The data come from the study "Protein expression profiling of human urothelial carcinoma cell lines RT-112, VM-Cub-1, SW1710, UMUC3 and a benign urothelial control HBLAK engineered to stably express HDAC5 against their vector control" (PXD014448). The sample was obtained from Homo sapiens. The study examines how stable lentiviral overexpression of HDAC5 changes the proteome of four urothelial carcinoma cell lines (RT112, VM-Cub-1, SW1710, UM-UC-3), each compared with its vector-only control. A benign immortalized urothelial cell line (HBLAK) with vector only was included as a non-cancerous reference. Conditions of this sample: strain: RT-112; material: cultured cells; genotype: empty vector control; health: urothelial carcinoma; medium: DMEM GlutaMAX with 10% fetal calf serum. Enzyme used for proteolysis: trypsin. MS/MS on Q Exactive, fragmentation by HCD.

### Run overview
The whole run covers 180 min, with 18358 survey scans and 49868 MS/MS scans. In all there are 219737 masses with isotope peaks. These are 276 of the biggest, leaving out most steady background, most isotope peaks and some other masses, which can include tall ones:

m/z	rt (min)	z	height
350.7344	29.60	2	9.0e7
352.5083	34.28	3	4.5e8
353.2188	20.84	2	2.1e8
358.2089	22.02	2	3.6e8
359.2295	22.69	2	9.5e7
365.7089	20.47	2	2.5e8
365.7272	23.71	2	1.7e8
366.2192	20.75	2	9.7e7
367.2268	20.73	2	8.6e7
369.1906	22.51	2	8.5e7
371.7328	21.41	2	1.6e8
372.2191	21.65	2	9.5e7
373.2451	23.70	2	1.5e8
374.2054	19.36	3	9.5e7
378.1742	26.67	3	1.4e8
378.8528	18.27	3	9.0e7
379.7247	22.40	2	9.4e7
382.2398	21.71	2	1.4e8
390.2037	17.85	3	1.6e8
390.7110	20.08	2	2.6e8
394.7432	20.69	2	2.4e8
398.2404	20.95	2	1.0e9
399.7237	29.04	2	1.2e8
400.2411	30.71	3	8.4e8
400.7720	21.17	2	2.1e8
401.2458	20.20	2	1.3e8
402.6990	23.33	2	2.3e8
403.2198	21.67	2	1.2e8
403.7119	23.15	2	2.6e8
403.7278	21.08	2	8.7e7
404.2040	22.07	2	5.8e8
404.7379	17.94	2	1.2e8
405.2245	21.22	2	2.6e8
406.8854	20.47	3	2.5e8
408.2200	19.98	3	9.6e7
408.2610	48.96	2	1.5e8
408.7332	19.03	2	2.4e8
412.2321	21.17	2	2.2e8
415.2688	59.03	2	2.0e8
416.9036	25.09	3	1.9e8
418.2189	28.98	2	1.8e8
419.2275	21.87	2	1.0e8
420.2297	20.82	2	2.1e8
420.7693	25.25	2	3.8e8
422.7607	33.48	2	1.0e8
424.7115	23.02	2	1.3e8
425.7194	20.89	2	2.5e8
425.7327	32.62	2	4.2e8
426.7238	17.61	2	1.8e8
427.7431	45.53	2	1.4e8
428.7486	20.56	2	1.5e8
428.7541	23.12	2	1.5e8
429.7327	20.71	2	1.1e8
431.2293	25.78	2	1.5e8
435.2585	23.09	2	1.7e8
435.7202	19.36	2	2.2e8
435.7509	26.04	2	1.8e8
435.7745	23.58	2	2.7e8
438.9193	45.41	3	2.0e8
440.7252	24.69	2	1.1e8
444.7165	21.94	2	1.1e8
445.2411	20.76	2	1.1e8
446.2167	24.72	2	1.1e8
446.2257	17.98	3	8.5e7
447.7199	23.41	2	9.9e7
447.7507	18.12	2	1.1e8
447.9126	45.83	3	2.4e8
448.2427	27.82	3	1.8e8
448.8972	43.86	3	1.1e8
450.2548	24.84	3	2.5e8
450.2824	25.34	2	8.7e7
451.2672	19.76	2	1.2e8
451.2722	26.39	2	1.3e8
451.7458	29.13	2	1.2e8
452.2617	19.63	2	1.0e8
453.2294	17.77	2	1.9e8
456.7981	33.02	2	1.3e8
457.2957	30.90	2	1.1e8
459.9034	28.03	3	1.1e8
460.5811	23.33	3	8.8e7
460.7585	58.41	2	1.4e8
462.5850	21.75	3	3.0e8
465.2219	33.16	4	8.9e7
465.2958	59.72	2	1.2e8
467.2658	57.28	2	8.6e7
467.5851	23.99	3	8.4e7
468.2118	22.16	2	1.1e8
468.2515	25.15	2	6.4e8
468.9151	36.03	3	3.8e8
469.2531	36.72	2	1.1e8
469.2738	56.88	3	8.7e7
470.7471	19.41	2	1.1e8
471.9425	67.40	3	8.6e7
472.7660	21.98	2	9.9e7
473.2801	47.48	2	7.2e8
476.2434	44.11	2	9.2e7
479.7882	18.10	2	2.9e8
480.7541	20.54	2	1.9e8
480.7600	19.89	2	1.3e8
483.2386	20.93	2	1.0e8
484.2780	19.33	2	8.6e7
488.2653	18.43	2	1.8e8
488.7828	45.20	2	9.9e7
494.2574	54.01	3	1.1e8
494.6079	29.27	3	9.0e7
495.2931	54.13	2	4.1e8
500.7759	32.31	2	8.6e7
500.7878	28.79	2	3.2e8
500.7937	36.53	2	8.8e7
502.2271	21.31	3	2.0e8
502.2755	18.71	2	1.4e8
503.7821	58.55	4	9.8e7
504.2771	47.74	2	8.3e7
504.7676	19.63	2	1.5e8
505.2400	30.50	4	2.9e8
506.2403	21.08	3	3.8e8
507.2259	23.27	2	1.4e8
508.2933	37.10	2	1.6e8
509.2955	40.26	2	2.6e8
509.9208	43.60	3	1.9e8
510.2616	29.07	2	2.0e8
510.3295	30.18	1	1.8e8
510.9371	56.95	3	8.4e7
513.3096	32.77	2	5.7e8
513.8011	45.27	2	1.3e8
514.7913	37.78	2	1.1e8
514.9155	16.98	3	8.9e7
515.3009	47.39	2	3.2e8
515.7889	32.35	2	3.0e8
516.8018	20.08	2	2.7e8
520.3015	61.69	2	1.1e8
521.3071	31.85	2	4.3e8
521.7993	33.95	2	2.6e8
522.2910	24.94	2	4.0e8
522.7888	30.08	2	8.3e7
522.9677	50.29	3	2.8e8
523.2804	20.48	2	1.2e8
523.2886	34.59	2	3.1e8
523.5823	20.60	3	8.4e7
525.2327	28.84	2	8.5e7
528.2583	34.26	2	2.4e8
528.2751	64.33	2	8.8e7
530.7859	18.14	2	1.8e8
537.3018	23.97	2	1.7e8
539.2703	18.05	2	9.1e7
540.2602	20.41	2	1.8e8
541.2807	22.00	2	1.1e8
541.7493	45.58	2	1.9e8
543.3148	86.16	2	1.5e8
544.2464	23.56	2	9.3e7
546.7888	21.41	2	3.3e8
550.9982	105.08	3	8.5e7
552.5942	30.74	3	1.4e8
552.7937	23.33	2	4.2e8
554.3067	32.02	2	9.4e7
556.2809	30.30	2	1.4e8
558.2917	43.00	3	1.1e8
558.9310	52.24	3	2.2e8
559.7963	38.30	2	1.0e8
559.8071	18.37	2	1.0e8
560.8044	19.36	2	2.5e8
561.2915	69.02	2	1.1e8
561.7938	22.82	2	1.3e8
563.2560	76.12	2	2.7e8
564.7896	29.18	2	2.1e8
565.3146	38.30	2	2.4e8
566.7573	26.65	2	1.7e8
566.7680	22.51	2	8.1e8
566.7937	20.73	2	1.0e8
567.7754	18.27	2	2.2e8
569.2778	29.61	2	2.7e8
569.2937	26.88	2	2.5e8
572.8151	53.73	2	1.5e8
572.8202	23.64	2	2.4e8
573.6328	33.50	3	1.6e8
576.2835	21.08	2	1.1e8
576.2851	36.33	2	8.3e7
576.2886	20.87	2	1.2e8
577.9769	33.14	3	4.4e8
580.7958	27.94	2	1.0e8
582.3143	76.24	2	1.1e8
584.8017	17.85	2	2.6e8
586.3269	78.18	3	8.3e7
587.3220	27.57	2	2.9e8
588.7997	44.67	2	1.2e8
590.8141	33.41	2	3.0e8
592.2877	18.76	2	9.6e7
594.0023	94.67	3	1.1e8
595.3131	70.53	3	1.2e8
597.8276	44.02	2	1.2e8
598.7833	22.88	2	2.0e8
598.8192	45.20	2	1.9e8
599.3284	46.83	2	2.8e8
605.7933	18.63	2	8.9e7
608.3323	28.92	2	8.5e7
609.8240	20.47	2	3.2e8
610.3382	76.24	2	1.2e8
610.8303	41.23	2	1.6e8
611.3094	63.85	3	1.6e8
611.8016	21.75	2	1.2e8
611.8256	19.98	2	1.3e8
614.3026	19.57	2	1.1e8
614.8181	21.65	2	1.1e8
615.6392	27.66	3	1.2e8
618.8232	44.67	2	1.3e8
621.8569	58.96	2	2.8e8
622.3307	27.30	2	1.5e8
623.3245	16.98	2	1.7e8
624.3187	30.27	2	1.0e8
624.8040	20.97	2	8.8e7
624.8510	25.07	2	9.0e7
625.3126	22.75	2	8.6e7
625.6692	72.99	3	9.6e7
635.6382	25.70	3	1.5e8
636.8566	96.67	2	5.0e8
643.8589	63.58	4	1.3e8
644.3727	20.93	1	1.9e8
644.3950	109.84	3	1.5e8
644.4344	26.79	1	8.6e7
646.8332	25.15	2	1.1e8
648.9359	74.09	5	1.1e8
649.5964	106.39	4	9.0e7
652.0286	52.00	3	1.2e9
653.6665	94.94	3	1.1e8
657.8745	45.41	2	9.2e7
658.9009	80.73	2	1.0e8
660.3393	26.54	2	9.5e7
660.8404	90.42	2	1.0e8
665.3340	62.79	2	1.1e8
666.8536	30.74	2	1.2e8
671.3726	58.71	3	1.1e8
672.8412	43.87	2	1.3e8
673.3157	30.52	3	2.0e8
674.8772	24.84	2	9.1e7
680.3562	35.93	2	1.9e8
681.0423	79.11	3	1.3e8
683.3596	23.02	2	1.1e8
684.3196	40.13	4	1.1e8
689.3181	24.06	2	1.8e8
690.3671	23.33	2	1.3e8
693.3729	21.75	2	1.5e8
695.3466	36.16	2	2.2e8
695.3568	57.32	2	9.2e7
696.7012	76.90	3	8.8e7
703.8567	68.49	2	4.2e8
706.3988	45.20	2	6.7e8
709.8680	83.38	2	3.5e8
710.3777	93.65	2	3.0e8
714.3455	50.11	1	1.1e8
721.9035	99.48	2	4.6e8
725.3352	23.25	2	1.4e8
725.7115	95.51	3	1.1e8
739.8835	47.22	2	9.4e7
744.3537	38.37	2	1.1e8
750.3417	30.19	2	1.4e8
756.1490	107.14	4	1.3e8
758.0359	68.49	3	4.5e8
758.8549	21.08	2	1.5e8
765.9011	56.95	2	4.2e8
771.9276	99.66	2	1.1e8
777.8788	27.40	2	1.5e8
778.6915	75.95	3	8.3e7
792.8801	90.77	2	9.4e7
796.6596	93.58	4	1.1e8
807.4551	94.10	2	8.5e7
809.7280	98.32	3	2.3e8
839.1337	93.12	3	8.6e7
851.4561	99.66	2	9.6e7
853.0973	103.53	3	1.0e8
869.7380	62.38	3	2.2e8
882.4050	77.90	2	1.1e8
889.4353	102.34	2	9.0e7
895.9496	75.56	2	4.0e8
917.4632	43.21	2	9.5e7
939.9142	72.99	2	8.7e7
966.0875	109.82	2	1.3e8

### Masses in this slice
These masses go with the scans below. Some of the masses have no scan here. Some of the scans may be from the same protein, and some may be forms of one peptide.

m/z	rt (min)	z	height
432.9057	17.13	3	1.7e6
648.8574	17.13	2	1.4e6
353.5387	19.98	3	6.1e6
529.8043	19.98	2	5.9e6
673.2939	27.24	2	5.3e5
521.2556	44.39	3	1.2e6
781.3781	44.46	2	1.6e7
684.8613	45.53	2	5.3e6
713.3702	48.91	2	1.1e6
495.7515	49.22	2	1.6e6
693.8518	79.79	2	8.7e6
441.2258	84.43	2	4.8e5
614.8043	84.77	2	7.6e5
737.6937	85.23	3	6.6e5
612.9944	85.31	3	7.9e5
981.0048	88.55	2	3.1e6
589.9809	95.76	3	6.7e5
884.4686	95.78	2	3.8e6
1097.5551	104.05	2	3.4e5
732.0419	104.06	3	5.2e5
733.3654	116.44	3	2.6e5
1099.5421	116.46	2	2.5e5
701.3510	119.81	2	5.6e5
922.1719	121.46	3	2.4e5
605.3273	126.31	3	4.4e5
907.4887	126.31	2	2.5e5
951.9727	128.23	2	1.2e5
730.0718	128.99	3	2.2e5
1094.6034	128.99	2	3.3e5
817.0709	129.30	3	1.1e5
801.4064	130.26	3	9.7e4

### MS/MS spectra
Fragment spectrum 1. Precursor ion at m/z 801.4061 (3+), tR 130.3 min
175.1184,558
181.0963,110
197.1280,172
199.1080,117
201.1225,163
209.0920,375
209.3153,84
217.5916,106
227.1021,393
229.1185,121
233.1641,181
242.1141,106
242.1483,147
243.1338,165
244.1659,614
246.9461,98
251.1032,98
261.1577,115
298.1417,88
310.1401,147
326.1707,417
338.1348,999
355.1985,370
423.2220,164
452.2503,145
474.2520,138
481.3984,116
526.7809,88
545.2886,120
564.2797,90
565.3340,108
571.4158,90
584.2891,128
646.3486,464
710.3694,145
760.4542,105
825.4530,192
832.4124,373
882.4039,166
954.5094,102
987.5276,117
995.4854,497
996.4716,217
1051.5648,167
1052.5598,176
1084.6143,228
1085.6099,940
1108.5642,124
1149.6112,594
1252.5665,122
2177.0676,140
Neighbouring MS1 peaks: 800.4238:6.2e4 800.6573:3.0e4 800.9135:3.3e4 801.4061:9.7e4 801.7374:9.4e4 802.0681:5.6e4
Suggested sequence: LFSSFGQDILDALYWTATEPK (prob. 0.90)
Marked peaks: y(2) 244.1659; y(4) 474.2520; y(5) 545.2886; y(6) 646.3486; y(7) 832.4124; b(2) 261.1577; b(8) 882.4039; b(9) 995.4854; b(10) 1108.5642; y(3)-H2O 355.1985; y(4)-NH3++ 229.1185; b(5)-H2O 564.2797; a(2) 233.1641

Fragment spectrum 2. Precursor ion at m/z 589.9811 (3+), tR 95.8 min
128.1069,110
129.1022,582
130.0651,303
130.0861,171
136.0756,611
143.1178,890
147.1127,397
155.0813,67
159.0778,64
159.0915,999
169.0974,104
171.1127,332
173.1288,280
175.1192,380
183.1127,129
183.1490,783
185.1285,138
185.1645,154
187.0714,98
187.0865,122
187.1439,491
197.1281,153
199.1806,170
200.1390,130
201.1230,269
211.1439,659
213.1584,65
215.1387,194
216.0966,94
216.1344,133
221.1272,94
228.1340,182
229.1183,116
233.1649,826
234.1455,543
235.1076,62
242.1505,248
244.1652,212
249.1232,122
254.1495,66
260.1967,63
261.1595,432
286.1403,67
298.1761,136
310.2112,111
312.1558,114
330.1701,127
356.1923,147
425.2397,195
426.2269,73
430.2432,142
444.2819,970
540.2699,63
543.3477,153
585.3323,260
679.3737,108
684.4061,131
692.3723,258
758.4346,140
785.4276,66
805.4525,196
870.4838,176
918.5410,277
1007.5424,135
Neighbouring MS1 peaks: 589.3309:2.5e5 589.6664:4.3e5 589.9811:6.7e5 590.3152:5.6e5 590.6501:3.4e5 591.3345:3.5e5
Suggested sequence: GLPLVDDGGWNTVPISK (prob. 0.90)
Marked peaks: y(1) 147.1127; y(2) 234.1455; y(4) 444.2819; y(5) 543.3477; y(7) 758.4346; b(2) 171.1127; y(1)-H2O 129.1022; y(1)-NH3 130.0861; y(2)-H2O 216.1344; b(7)-H2O 692.3723; a(2) 143.1178; int(TVP) 298.1761; int(PLV) 310.2112; int(PLVD) 425.2397; int(PLVDD) 540.2699; imm. W 159.0915

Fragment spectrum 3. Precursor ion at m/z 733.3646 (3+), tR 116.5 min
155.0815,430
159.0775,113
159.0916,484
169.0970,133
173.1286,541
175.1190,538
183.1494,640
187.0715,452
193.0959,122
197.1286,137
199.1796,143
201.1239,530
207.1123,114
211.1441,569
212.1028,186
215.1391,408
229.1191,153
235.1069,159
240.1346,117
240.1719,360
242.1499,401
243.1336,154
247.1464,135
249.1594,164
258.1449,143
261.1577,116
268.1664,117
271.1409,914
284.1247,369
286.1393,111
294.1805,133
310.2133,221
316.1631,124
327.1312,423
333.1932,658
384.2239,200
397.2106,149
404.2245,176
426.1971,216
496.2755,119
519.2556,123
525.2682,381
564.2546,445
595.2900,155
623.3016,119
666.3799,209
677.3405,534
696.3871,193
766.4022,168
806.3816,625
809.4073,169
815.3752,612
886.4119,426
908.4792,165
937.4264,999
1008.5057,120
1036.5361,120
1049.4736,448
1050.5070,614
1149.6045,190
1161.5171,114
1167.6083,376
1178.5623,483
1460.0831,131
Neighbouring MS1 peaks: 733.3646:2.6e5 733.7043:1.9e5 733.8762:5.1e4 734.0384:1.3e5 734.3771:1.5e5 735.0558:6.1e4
Suggested sequence: ADPIVGSLEPGIYAGYFDWK (prob. 0.99)
Marked peaks: y(2) 333.1932; y(4) 595.2900; y(6) 815.3752; y(7) 886.4119; y(8) 1049.4736; b(2) 187.0715; b(3) 284.1247; b(4) 397.2106; b(5) 496.2755; b(11) 1036.5361; b(12) 1149.6045; y(2)-NH3 316.1631; a(2) 159.0775; int(GSL-H2O) 240.1346; int(GSL) 258.1449; int(PGI) 268.1664; int(PIV) 310.2133; imm. W 159.0916
Likely co-fragmented peptide: AAQLPNDVVLQIMELC(cam)GATR/3 at m/z 733.71, with y(1) 175.1190; b(3) 271.1409; b(4) 384.2239; y(4) 404.2245; y(5) 564.2546; y(6) 677.3405; y(7) 806.3816; y(8) 937.4264; y(9) 1050.5070; y(10) 1178.5623

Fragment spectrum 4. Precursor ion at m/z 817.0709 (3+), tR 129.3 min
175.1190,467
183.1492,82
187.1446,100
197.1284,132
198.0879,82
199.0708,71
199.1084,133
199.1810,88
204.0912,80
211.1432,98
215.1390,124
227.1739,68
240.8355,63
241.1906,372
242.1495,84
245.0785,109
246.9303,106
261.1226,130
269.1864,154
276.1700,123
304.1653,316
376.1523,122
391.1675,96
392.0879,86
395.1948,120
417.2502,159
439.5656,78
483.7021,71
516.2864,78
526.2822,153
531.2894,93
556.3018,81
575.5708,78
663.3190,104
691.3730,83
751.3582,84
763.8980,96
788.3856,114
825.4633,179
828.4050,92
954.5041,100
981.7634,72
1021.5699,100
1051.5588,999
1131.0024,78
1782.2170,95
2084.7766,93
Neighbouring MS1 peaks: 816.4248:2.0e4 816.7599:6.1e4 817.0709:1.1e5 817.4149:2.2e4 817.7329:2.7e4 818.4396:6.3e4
Suggested sequence: no reliable match

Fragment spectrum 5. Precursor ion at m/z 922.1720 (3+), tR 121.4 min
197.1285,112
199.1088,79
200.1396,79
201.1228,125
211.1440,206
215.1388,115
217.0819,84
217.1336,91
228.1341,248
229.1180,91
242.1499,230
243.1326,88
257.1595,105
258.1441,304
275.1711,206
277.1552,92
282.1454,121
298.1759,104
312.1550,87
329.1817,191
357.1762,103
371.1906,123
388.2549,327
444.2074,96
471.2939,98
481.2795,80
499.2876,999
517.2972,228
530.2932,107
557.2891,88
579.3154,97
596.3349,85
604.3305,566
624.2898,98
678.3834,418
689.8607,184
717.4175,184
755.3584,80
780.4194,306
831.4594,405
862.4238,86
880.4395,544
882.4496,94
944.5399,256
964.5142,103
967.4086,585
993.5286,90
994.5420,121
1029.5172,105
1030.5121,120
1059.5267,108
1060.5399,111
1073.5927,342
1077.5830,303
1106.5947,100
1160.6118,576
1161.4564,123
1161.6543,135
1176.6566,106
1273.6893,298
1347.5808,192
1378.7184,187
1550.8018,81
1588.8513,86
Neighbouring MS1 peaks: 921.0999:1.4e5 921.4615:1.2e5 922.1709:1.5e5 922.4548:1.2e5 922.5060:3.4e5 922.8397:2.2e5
Suggested sequence: KEGLAPPSPSLVSDLLSELNISEIQK (prob. 0.99)
Marked peaks: y(2) 275.1711; y(3) 388.2549; y(4) 517.2972; y(5) 604.3305; y(6) 717.4175; y(7) 831.4594; y(8) 944.5399; y(9) 1073.5927; y(10) 1160.6118; y(11) 1273.6893; y(14) 1588.8513; b(2) 258.1441; b(5) 499.2876; b(6) 596.3349; b(8) 780.4194; b(10) 964.5142; b(11) 1077.5830; b(12) 1176.6566; b(14) 1378.7184; b(14)++ 689.8607; y(2)-H2O 257.1595; b(5)-H2O 481.2795; b(6)-NH3 579.3154; b(11)-H2O++ 530.2932; a(5) 471.2939; int(LN-CO) 200.1396; int(SL) 201.1228; int(EL-CO) 215.1388; int(SE) 217.0819; int(LN) 228.1341; int(DL) 229.1180; int(IQ) 242.1499; int(EL) 243.1326; int(PPS) 282.1454; int(PSL) 298.1759; int(ELN) 357.1762; int(EIQ) 371.1906; int(SELN) 444.2074

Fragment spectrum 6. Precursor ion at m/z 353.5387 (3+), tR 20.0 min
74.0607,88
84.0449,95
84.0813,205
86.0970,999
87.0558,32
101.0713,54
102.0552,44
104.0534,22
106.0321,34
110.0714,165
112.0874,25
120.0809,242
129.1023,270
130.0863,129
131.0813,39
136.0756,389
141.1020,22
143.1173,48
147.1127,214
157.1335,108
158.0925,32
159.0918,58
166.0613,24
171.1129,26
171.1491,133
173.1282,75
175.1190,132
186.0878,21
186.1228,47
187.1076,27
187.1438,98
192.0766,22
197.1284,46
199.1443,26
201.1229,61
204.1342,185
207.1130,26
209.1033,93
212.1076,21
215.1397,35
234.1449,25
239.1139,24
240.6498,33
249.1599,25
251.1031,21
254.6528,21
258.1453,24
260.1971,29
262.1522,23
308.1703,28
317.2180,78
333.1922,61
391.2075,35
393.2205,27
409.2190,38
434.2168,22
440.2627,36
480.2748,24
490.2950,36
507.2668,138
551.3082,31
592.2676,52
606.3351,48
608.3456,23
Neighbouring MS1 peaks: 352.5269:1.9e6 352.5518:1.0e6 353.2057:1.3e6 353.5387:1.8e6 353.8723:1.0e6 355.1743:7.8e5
Suggested sequence: VAHTVAYLGK (prob. 0.99)
Marked peaks: y(1) 147.1127; y(1)++ 74.0607; y(2) 204.1342; y(3) 317.2180; b(2) 171.1129; b(3) 308.1703; b(4) 409.2190; y(1)-H2O 129.1023; y(1)-NH3 130.0863; y(2)-H2O 186.1228; y(2)-NH3 187.1076; b(4)-H2O 391.2075; a(2) 143.1173; int(TV-CO) 173.1282; int(TV) 201.1229; int(AH) 209.1033; int(HT) 239.1139; imm. K-NH3 84.0813; imm. L/I 86.0970; imm. H 110.0714; imm. Y 136.0756

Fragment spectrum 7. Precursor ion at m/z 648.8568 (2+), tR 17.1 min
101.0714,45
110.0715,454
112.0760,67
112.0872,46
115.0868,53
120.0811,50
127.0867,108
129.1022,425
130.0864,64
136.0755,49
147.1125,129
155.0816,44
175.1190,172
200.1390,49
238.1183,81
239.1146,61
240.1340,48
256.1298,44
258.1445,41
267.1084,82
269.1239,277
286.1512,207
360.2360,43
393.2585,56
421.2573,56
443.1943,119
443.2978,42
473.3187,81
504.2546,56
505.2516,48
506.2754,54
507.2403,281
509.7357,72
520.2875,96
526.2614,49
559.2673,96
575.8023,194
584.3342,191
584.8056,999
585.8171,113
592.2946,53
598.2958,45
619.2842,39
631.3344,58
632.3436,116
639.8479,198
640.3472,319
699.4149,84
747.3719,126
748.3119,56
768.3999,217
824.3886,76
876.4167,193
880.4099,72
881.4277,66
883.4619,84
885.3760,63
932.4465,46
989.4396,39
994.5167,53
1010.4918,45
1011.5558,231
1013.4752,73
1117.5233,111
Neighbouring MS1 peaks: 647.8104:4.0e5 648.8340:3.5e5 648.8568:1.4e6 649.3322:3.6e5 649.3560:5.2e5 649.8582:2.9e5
Suggested sequence: ERPSQPEGLRK (prob. 0.99)
Marked peaks: y(1) 147.1125; y(4) 473.3187; y(6) 699.4149; y(9) 1011.5558; y(10)++ 584.3342; b(2) 286.1512; b(5) 598.2958; b(7) 824.3886; b(10)++ 575.8023; y(1)-H2O 129.1022; y(1)-NH3 130.0864; b(2)-NH3 269.1239; parent-H2O++ 639.8479; parent-NH3++ 640.3472; imm. Q 101.0714; imm. R-NH3 112.0872
Likely co-fragmented peptide: LGIHEDSQNRK/2 at m/z 648.84, with b(4) 421.2573; y(5) 632.3436; y(6) 747.3719; y(7) 876.4167; b(8) 880.4099; y(8) 1013.4752

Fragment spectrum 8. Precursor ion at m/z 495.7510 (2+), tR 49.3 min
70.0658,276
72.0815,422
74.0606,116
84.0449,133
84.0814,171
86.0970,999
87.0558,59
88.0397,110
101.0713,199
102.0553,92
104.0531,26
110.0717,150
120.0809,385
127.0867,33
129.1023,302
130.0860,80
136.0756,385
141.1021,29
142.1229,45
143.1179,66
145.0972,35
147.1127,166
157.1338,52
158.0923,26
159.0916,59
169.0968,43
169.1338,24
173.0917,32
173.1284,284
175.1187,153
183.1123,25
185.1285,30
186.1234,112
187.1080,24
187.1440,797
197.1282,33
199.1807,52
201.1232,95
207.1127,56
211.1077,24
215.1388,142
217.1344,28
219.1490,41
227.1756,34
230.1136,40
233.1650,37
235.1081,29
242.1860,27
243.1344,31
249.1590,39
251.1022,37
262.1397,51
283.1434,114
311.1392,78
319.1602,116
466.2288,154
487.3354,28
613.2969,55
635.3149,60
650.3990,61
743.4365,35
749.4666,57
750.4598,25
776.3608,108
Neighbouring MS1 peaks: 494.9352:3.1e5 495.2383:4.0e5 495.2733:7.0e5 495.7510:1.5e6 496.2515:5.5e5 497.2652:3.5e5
Suggested sequence: TIYFFGDK (prob. 0.99)
Marked peaks: y(1) 147.1127; y(2) 262.1397; y(3) 319.1602; y(4) 466.2288; y(5) 613.2969; y(6) 776.3608; b(2) 215.1388; y(1)-H2O 129.1023; y(1)-NH3 130.0860; b(2)-H2O 197.1282; a(1) 74.0606; a(2) 187.1440; int(YF-CO) 283.1434; int(YF) 311.1392; imm. K-NH3 84.0814; imm. L/I 86.0970; imm. D 88.0397; imm. F 120.0809; imm. Y 136.0756

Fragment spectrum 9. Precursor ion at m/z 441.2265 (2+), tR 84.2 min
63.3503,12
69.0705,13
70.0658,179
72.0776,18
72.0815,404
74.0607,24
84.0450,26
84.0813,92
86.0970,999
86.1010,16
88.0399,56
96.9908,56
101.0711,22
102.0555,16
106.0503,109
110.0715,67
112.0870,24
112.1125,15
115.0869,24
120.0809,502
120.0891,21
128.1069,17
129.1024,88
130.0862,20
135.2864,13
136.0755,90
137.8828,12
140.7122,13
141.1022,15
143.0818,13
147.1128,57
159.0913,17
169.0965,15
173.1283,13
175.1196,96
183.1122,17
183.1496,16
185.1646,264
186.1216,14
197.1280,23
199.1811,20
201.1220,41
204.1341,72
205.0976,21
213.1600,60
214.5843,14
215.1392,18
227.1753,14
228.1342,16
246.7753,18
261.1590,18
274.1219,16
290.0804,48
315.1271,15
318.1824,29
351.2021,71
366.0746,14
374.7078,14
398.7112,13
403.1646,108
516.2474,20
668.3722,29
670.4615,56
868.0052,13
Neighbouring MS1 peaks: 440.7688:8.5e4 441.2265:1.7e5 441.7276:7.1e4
Suggested sequence: no reliable match

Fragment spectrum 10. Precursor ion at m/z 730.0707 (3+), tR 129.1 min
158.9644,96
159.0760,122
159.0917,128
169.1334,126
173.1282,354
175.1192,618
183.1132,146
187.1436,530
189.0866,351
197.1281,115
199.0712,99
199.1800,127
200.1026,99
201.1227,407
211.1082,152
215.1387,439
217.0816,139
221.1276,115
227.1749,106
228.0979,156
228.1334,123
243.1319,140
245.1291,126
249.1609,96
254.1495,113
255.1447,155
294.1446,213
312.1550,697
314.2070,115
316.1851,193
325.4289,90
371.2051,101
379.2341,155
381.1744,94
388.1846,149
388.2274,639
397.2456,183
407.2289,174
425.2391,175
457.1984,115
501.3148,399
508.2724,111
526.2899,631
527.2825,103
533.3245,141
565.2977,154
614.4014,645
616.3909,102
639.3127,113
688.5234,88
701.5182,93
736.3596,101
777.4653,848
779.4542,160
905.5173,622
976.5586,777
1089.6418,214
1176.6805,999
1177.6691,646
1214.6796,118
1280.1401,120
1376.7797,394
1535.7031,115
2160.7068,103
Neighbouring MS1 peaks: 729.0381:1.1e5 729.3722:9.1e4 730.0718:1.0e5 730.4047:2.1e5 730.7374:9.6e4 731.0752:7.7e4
Suggested sequence: (pyro)-QVTITGSAASISLAQYLINVR (prob. 0.99)
Marked peaks: y(1) 175.1192; y(3) 388.2274; y(4) 501.3148; y(5) 614.4014; y(6) 777.4653; y(7) 905.5173; y(8) 976.5586; y(9) 1089.6418; y(10) 1176.6805; y(12) 1376.7797; b(2) 211.1082; b(3) 312.1550; b(4) 425.2391; b(5) 526.2899; y(3)-NH3 371.2051; b(3)-H2O 294.1446; b(4)-H2O 407.2289; b(5)-H2O 508.2724; b(6)-H2O 565.2977; a(2) 183.1132; a(4) 397.2456; int(TG) 159.0760; int(VT-CO) 173.1282; int(TI-CO) 187.1436; int(TI-H2O) 197.1281; int(LI-CO) 199.1800; int(AQ) 200.1026; int(VT) 201.1227; int(TI) 215.1387; int(LI) 227.1749; int(IN) 228.1334; int(VTI) 314.2070; int(TIT) 316.1851

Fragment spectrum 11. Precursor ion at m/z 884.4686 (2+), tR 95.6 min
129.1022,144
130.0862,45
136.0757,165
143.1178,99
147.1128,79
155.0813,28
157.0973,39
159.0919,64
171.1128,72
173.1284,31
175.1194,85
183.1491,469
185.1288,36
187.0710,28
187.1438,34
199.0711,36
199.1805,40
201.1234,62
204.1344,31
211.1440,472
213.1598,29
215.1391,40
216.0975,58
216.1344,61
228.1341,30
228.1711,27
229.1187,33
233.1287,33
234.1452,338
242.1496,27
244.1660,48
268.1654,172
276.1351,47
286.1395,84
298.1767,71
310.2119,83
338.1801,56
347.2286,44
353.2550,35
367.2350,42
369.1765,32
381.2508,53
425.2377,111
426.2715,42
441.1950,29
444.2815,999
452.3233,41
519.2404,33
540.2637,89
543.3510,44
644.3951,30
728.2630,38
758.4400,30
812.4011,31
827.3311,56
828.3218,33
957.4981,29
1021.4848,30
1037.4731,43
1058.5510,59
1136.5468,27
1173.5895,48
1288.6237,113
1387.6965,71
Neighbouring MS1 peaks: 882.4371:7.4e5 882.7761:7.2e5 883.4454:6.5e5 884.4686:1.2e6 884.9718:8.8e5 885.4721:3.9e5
Same neutral mass as scan 2, at another charge and at about the same time. Recurring here: scan 2's b(2), y(1), y(2), y(4), y(5) and y(7).
Suggested sequence: GLPLVDDGGWNTVPISK (prob. 0.99)
Marked peaks: y(1) 147.1128; y(2) 234.1452; y(3) 347.2286; y(4) 444.2815; y(5) 543.3510; y(6) 644.3951; y(7) 758.4400; y(11) 1173.5895; y(12) 1288.6237; y(13) 1387.6965; b(2) 171.1128; b(3) 268.1654; b(4) 381.2508; y(1)-H2O 129.1022; y(1)-NH3 130.0862; y(2)-H2O 216.1344; y(4)-H2O 426.2715; a(2) 143.1178; a(4) 353.2550; int(TV-CO) 173.1284; int(LP-CO) 183.1491; int(TV) 201.1234; int(LP) 211.1440; int(LV) 213.1598; int(NT) 216.0975; int(TVP) 298.1767; int(PLV) 310.2119; int(PLVD) 425.2377; int(PLVDD) 540.2637; imm. W 159.0919

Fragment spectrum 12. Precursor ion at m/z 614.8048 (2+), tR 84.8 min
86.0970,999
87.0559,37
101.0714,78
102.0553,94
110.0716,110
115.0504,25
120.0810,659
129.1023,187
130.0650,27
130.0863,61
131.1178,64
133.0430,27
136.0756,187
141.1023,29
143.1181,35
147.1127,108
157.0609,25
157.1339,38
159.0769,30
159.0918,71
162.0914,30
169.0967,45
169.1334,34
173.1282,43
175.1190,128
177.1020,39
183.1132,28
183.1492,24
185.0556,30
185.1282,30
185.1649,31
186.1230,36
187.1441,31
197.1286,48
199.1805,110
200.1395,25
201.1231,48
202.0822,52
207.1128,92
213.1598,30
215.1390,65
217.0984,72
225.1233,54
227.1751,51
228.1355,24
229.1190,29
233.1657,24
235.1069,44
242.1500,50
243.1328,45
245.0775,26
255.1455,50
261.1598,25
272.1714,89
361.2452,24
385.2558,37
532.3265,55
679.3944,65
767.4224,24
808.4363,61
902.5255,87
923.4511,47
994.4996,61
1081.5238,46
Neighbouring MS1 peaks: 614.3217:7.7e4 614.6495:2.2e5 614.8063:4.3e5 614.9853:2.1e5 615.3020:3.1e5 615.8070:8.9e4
Suggested sequence: FSADEFFIPR (prob. 0.99)
Marked peaks: y(1) 175.1190; y(2) 272.1714; y(3) 385.2558; y(4) 532.3265; y(5) 679.3944; y(6) 808.4363; y(7) 923.4511; y(8) 994.4996; y(9) 1081.5238; b(2) 235.1069; y(2)-NH3 255.1455; b(2)-H2O 217.0984; a(2) 207.1128; int(SA) 159.0769; int(FI-CO) 233.1657; int(DE) 245.0775; int(FI) 261.1598; imm. L/I 86.0970; imm. E 102.0553; imm. F 120.0810

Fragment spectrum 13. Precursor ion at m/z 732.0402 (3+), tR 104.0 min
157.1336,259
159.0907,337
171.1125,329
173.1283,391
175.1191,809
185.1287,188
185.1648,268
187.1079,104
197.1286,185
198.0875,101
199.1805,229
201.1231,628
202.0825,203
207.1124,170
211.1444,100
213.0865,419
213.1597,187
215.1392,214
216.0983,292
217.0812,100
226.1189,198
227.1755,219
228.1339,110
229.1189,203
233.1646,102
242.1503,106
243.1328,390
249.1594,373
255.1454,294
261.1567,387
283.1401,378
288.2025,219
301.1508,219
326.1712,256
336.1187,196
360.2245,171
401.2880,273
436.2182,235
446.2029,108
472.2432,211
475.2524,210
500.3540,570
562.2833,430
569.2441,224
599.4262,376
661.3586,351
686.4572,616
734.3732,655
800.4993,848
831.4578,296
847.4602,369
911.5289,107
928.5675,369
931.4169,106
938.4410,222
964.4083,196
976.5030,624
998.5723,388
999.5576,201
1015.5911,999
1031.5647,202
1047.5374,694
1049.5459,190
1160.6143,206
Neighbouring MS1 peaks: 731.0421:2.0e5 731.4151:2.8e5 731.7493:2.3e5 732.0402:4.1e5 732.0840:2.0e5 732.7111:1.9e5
Suggested sequence: GGSVYPDIC(cam)TISLVAVSDVNK (prob. 0.90)
Marked peaks: y(2) 261.1567; y(3) 360.2245; y(4) 475.2524; y(5) 562.2833; y(6) 661.3586; y(8) 831.4578; y(10) 1031.5647; b(3) 202.0825; b(4) 301.1508; b(4)-H2O 283.1401; b(5)-H2O 446.2029

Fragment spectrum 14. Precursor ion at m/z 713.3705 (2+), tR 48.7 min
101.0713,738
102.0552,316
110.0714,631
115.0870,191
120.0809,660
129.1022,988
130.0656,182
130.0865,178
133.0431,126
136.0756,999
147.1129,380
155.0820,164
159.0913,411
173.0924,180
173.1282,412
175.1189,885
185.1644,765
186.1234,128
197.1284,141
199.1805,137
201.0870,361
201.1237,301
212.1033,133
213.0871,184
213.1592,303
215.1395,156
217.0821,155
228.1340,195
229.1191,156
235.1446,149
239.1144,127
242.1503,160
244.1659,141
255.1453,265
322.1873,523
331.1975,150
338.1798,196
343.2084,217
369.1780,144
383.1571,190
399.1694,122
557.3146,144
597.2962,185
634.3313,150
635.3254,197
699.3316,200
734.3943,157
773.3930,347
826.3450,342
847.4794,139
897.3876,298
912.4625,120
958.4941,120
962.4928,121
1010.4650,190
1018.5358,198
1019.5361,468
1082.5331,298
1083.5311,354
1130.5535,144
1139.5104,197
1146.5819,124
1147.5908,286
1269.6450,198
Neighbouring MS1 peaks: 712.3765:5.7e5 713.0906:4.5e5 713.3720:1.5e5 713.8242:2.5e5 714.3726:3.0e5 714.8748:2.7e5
Suggested sequence: (cam)-VPDVQDGELQLR (prob. 0.60); else something unlisted (prob. 0.40)
Marked peaks: y(1) 175.1189; y(8) 958.4941; y(11) 1269.6450; y(11)++ 635.3254; b(3) 369.1780; b(8) 897.3876; a(1) 129.1022; imm. Q 101.0713; imm. E 102.0552

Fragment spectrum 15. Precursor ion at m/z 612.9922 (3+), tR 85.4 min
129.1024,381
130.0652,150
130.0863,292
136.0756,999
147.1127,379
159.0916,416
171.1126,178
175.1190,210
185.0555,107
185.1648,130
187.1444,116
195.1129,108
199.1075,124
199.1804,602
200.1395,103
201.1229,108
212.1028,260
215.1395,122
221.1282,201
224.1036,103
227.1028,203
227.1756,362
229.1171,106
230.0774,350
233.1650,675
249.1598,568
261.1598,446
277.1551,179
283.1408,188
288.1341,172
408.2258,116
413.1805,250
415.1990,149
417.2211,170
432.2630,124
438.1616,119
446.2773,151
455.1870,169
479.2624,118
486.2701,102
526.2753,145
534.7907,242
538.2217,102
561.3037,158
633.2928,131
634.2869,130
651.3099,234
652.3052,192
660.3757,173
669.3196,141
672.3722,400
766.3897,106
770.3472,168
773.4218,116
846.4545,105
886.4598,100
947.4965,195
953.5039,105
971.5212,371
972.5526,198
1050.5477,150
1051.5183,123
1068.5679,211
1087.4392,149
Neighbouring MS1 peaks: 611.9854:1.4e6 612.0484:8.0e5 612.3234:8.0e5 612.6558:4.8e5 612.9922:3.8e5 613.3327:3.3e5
Suggested sequence: ERQTHFLRPRPEDR (prob. 0.50); else something unlisted (prob. 0.50)
Marked peaks: y(1) 175.1190; b(5) 652.3052; b(8) 1068.5679; b(8)++ 534.7907; b(8)-H2O 1050.5477; b(8)-NH3++ 526.2753

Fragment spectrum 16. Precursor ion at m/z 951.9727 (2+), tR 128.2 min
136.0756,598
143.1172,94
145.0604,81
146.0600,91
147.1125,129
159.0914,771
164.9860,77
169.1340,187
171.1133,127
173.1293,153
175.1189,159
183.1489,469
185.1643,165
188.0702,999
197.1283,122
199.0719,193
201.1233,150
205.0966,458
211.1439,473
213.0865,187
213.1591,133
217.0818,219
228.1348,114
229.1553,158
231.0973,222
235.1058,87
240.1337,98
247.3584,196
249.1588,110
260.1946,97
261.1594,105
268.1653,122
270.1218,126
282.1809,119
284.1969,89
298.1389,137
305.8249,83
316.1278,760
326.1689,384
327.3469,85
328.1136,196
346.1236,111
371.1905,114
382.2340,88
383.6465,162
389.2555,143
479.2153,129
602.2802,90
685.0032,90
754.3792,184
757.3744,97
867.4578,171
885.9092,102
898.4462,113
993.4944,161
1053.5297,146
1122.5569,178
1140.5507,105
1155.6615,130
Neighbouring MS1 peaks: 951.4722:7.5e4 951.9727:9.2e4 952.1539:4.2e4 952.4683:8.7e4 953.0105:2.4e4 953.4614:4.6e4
Suggested sequence: KFISDYLWSLVDTEW selected as M+1 (prob. 0.85); else something unlisted (prob. 0.15)
Marked peaks: y(1) 205.0966; b(3) 389.2555; b(6) 754.3792; b(7) 867.4578; b(8) 1053.5297; b(9) 1140.5507; y(2)-H2O 316.1278; b(9)-H2O 1122.5569; int(DTE-H2O) 328.1136; int(DTE) 346.1236; int(ISDY) 479.2153; imm. Y 136.0756; imm. W 159.0914

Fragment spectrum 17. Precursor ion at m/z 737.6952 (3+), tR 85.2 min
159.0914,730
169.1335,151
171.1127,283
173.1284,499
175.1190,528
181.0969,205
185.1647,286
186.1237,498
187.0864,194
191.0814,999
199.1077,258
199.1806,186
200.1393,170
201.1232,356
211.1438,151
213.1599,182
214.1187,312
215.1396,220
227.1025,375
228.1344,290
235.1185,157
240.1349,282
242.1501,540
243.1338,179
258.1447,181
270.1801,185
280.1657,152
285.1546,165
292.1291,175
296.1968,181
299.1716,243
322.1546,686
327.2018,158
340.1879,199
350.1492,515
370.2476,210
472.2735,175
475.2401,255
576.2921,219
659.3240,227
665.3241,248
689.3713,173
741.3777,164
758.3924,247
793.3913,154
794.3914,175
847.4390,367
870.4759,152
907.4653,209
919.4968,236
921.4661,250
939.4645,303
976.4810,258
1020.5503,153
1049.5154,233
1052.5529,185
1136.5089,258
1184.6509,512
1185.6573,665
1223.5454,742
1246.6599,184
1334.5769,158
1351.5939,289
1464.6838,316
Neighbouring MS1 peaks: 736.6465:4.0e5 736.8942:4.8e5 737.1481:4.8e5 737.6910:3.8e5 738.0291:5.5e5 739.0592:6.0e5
Suggested sequence: YWAGIGVLQSC(cam)ESALTHYR (prob. 0.99)
Marked peaks: y(1) 175.1190; y(3) 475.2401; y(4) 576.2921; y(5) 689.3713; y(7) 847.4390; y(8) 976.4810; y(9) 1136.5089; y(10) 1223.5454; y(11) 1351.5939; y(12) 1464.6838; b(2) 350.1492; y(11)-NH3 1334.5769; a(2) 322.1546; int(GIG) 228.1344; int(AGI) 242.1501; int(IGV) 270.1801; int(AGIG) 299.1716; int(GIGV) 327.2018; imm. W 159.0914

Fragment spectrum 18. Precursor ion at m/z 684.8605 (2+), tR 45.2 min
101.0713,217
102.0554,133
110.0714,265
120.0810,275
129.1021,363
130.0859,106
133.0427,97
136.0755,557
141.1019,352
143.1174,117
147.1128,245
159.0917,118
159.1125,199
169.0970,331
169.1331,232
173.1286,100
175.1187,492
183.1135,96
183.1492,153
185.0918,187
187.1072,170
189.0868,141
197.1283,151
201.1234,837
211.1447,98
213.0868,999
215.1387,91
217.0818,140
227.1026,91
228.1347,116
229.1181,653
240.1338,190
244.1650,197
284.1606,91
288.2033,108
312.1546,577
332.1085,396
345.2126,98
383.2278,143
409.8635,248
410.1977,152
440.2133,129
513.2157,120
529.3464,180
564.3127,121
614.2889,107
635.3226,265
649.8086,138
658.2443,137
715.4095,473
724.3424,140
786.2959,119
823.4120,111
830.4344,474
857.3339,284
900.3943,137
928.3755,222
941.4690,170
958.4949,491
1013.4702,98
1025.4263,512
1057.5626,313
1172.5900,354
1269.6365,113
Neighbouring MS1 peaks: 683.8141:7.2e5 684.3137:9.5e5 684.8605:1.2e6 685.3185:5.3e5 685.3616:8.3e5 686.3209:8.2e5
Suggested sequence: VPDVQDGELQLR (prob. 0.99)
Marked peaks: y(1) 175.1187; y(2) 288.2033; y(4) 529.3464; y(6) 715.4095; y(7) 830.4344; y(8) 958.4949; y(9) 1057.5626; y(10) 1172.5900; y(11) 1269.6365; y(11)++ 635.3226; b(2) 197.1283; b(3) 312.1546; y(8)-NH3 941.4690; a(2) 169.1331; a(3) 284.1606; int(PDVQ) 440.2133; imm. Q 101.0713; imm. E 102.0554
Likely co-fragmented peptide: DLLPAAQYC(cam)C(cam)R/2 at m/z 683.82, with b(2) 229.1181; y(4) 658.2443; y(5) 786.2959; y(6) 857.3339; y(7) 928.3755; y(8) 1025.4263

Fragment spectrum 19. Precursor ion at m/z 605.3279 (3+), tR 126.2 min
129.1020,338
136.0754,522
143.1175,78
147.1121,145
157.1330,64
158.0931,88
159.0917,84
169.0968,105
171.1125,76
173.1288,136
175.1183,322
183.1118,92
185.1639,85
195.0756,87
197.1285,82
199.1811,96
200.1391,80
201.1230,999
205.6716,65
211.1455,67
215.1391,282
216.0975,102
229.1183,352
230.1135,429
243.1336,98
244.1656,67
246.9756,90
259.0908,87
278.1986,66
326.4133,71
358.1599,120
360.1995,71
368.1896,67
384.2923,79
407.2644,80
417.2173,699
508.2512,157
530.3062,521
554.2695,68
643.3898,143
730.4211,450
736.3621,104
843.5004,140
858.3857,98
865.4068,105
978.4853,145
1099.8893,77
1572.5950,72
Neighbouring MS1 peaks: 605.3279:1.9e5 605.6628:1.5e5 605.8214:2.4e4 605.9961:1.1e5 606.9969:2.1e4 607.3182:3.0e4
Suggested sequence: DIEEVSQGLLSLLGANR (prob. 0.99)
Marked peaks: y(1) 175.1183; y(3) 360.1995; y(4) 417.2173; y(5) 530.3062; y(6) 643.3898; y(7) 730.4211; y(8) 843.5004; b(2) 229.1183; b(3) 358.1599; b(8) 858.3857; y(1)-NH3 158.0931; a(2) 201.1230; int(GL-CO) 143.1175; int(GL) 171.1125; int(IE-CO) 215.1391; int(SQ) 216.0975; int(IE) 243.1336; int(EE) 259.0908

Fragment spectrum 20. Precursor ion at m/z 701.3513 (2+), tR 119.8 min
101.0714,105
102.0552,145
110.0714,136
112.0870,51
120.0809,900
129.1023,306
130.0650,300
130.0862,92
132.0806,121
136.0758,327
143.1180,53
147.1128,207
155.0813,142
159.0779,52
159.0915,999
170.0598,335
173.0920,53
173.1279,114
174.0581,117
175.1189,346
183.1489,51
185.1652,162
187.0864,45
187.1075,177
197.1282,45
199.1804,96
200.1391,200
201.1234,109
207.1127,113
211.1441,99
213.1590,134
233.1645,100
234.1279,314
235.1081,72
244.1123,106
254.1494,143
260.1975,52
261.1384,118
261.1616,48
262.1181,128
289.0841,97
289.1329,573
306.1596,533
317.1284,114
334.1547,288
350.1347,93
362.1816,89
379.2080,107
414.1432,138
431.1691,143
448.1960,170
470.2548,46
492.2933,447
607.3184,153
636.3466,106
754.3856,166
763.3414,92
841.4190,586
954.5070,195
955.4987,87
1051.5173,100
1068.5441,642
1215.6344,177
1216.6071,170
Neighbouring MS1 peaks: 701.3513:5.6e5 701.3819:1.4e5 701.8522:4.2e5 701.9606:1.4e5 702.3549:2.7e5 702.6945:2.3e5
Suggested sequence: WFNISFDIFGR (prob. 0.99)
Marked peaks: y(1) 175.1189; y(3) 379.2080; y(4) 492.2933; y(5) 607.3184; y(6) 754.3856; y(7) 841.4190; y(8) 954.5070; y(9) 1068.5441; b(2) 334.1547; b(3) 448.1960; y(3)-NH3 362.1816; y(9)-NH3 1051.5173; b(3)-NH3 431.1691; a(2) 306.1596; int(IS-CO) 173.1279; int(IS) 201.1234; int(SF-CO) 207.1127; int(IF-CO) 233.1645; int(SF) 235.1081; int(IF) 261.1616; int(FN) 262.1181; int(SFD) 350.1347; imm. R-NH3 112.0870; imm. F 120.0809; imm. W 159.0915

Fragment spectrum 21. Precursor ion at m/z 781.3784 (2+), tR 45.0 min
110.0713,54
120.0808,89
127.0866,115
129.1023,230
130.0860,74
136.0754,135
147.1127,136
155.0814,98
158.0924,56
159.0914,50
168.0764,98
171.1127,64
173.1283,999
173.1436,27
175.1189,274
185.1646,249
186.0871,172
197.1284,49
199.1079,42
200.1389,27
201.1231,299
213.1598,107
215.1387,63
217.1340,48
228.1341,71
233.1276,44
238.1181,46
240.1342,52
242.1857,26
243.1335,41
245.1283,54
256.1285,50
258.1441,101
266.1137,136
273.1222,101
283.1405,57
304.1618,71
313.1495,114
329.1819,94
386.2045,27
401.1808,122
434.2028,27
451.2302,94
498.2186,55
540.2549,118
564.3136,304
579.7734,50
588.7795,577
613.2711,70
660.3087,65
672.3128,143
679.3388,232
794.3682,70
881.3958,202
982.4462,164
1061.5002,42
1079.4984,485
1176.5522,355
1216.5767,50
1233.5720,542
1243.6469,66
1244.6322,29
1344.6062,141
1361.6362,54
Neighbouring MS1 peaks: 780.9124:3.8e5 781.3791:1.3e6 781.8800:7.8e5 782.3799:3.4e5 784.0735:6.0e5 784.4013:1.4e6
Suggested sequence: TVQGPPTSDDIFER (prob. 0.99)
Marked peaks: y(1) 175.1189; y(2) 304.1618; y(3) 451.2302; y(4) 564.3136; y(5) 679.3388; y(6) 794.3682; y(7) 881.3958; y(8) 982.4462; y(9) 1079.4984; y(9)++ 540.2549; y(10) 1176.5522; y(10)++ 588.7795; y(11) 1233.5720; y(12) 1361.6362; b(2) 201.1231; b(3) 329.1819; b(4) 386.2045; y(1)-NH3 158.0924; y(3)-NH3 434.2028; y(10)-H2O++ 579.7734; y(12)-NH3 1344.6062; y(12)-H2O++ 672.3128; a(2) 173.1283; int(GP-CO) 127.0866; int(GP) 155.0814; int(PT-CO) 171.1127; int(QG) 186.0871; int(PT) 199.1079; int(VQ-CO) 200.1389; int(VQ) 228.1341; int(QGP) 283.1405; int(PPTSD) 498.2186; imm. F 120.0808

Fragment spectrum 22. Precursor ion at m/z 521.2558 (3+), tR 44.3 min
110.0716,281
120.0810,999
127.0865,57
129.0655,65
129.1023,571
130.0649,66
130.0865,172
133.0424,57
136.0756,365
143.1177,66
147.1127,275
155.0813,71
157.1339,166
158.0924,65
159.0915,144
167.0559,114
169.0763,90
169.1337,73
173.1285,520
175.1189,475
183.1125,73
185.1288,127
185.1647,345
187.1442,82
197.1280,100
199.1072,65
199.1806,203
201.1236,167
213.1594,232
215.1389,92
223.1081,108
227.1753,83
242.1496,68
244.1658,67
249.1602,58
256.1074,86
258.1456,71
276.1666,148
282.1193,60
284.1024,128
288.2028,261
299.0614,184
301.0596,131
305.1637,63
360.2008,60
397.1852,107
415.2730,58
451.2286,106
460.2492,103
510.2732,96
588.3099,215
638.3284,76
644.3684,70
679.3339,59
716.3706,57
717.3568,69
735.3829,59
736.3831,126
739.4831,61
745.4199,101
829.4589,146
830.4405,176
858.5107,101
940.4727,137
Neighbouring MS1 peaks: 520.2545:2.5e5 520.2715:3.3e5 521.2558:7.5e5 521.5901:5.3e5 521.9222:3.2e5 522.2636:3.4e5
The same neutral mass as scan 21, at another charge. Shared peaks include scan 21's b(2), y(1), y(3) and y(5).
Suggested sequence: TVQGPPTSDDIFER (prob. 0.90)
Marked peaks: y(1) 175.1189; y(3) 451.2286; y(5) 679.3339; b(2) 201.1236; y(1)-NH3 158.0924; b(2)-H2O 183.1125; a(2) 173.1285; imm. F 120.0810

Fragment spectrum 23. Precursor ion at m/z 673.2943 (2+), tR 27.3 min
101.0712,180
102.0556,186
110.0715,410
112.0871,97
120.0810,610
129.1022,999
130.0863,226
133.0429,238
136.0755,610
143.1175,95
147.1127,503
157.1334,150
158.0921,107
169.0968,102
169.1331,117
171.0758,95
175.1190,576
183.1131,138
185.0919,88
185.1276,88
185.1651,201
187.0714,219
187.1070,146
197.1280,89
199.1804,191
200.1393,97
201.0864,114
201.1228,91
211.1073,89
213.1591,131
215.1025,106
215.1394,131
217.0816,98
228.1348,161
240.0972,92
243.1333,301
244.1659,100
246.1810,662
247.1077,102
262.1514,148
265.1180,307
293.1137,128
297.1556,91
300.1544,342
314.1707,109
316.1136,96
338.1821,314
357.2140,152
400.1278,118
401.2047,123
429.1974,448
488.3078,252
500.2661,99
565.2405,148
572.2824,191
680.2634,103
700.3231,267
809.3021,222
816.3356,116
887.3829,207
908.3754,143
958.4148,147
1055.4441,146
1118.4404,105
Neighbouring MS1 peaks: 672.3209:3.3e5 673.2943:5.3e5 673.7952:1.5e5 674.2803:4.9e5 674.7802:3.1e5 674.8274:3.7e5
Suggested sequence: LNC(cam)AAEDFYSR (prob. 0.99)
Marked peaks: y(1) 175.1190; y(2) 262.1514; y(4) 572.2824; y(7) 887.3829; y(8) 958.4148; y(9) 1118.4404; b(2) 228.1348; y(1)-NH3 158.0921; b(2)-NH3 211.1073; a(2) 200.1393; int(AED) 316.1136; imm. E 102.0556; imm. R-NH3 112.0871; imm. F 120.0810; imm. C(cam) 133.0429; imm. Y 136.0755

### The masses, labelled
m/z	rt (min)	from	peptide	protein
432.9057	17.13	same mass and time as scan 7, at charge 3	ERPSQPEGLRK	EIF4G1
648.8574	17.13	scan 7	ERPSQPEGLRK	EIF4G1
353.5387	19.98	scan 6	VAHTVAYLGK	PTGES
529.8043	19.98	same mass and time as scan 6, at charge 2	VAHTVAYLGK	PTGES
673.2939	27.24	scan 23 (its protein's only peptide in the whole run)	LNC(cam)AAEDFYSR	ZWILCH (rests on one peptide)
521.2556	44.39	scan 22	TVQGPPTSDDIFER	OAT
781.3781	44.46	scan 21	TVQGPPTSDDIFER	OAT
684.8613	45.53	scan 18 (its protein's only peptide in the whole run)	VPDVQDGELQLR	PLEC (rests on one peptide)
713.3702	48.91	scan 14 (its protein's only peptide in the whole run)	(cam)-VPDVQDGELQLR (uncertain)	PLEC, if the peptide is right (rests on one peptide)
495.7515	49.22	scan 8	TIYFFGDK	PMM2
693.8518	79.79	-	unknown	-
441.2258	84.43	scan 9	unknown	-
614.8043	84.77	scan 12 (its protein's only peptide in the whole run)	FSADEFFIPR	ZBTB8OS (rests on one peptide)
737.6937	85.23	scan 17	YWAGIGVLQSC(cam)ESALTHYR	SEL1L
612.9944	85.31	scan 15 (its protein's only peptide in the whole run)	ERQTHFLRPRPEDR (only a guess)	NSUN7, if the peptide is right (rests on one peptide)
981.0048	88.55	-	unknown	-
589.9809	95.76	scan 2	GLPLVDDGGWNTVPISK	EIF4G1
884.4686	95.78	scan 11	GLPLVDDGGWNTVPISK	EIF4G1
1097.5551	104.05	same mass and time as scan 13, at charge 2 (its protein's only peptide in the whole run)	GGSVYPDIC(cam)TISLVAVSDVNK	PRMT3 (rests on one peptide)
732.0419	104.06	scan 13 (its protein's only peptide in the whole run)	GGSVYPDIC(cam)TISLVAVSDVNK	PRMT3 (rests on one peptide)
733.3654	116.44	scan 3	ADPIVGSLEPGIYAGYFDWK	EXOC2
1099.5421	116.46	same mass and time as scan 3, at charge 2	ADPIVGSLEPGIYAGYFDWK	EXOC2
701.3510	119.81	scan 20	WFNISFDIFGR	MARS1
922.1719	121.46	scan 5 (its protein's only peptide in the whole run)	KEGLAPPSPSLVSDLLSELNISEIQK	BICD2 (rests on one peptide)
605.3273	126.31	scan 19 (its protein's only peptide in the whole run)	DIEEVSQGLLSLLGANR	SPC24 (rests on one peptide)
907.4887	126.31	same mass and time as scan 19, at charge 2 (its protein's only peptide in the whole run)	DIEEVSQGLLSLLGANR	SPC24 (rests on one peptide)
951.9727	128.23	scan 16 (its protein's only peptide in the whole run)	KFISDYLWSLVDTEW selected as M+1	SPC24 (rests on one peptide)
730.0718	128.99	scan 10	(pyro)-QVTITGSAASISLAQYLINVR	PCBP2
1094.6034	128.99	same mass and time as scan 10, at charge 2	(pyro)-QVTITGSAASISLAQYLINVR	PCBP2
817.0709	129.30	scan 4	unknown	-
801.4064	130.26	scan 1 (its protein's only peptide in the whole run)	LFSSFGQDILDALYWTATEPK	TAPT1 (rests on one peptide)

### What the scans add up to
- Scans 2, 7 and 11: 2 peptides of Eukaryotic translation initiation factor 4 gamma 1 (EIF4G1, Q04637). These scans cover residues 1043-1059 and 1196-1206 of its 1599 residues.
- Scans 16 and 19: 2 peptides of Kinetochore protein Spc24 (SPC24, Q8NBT2). These scans cover residues 6-22 and 183-197 of its 197 residues.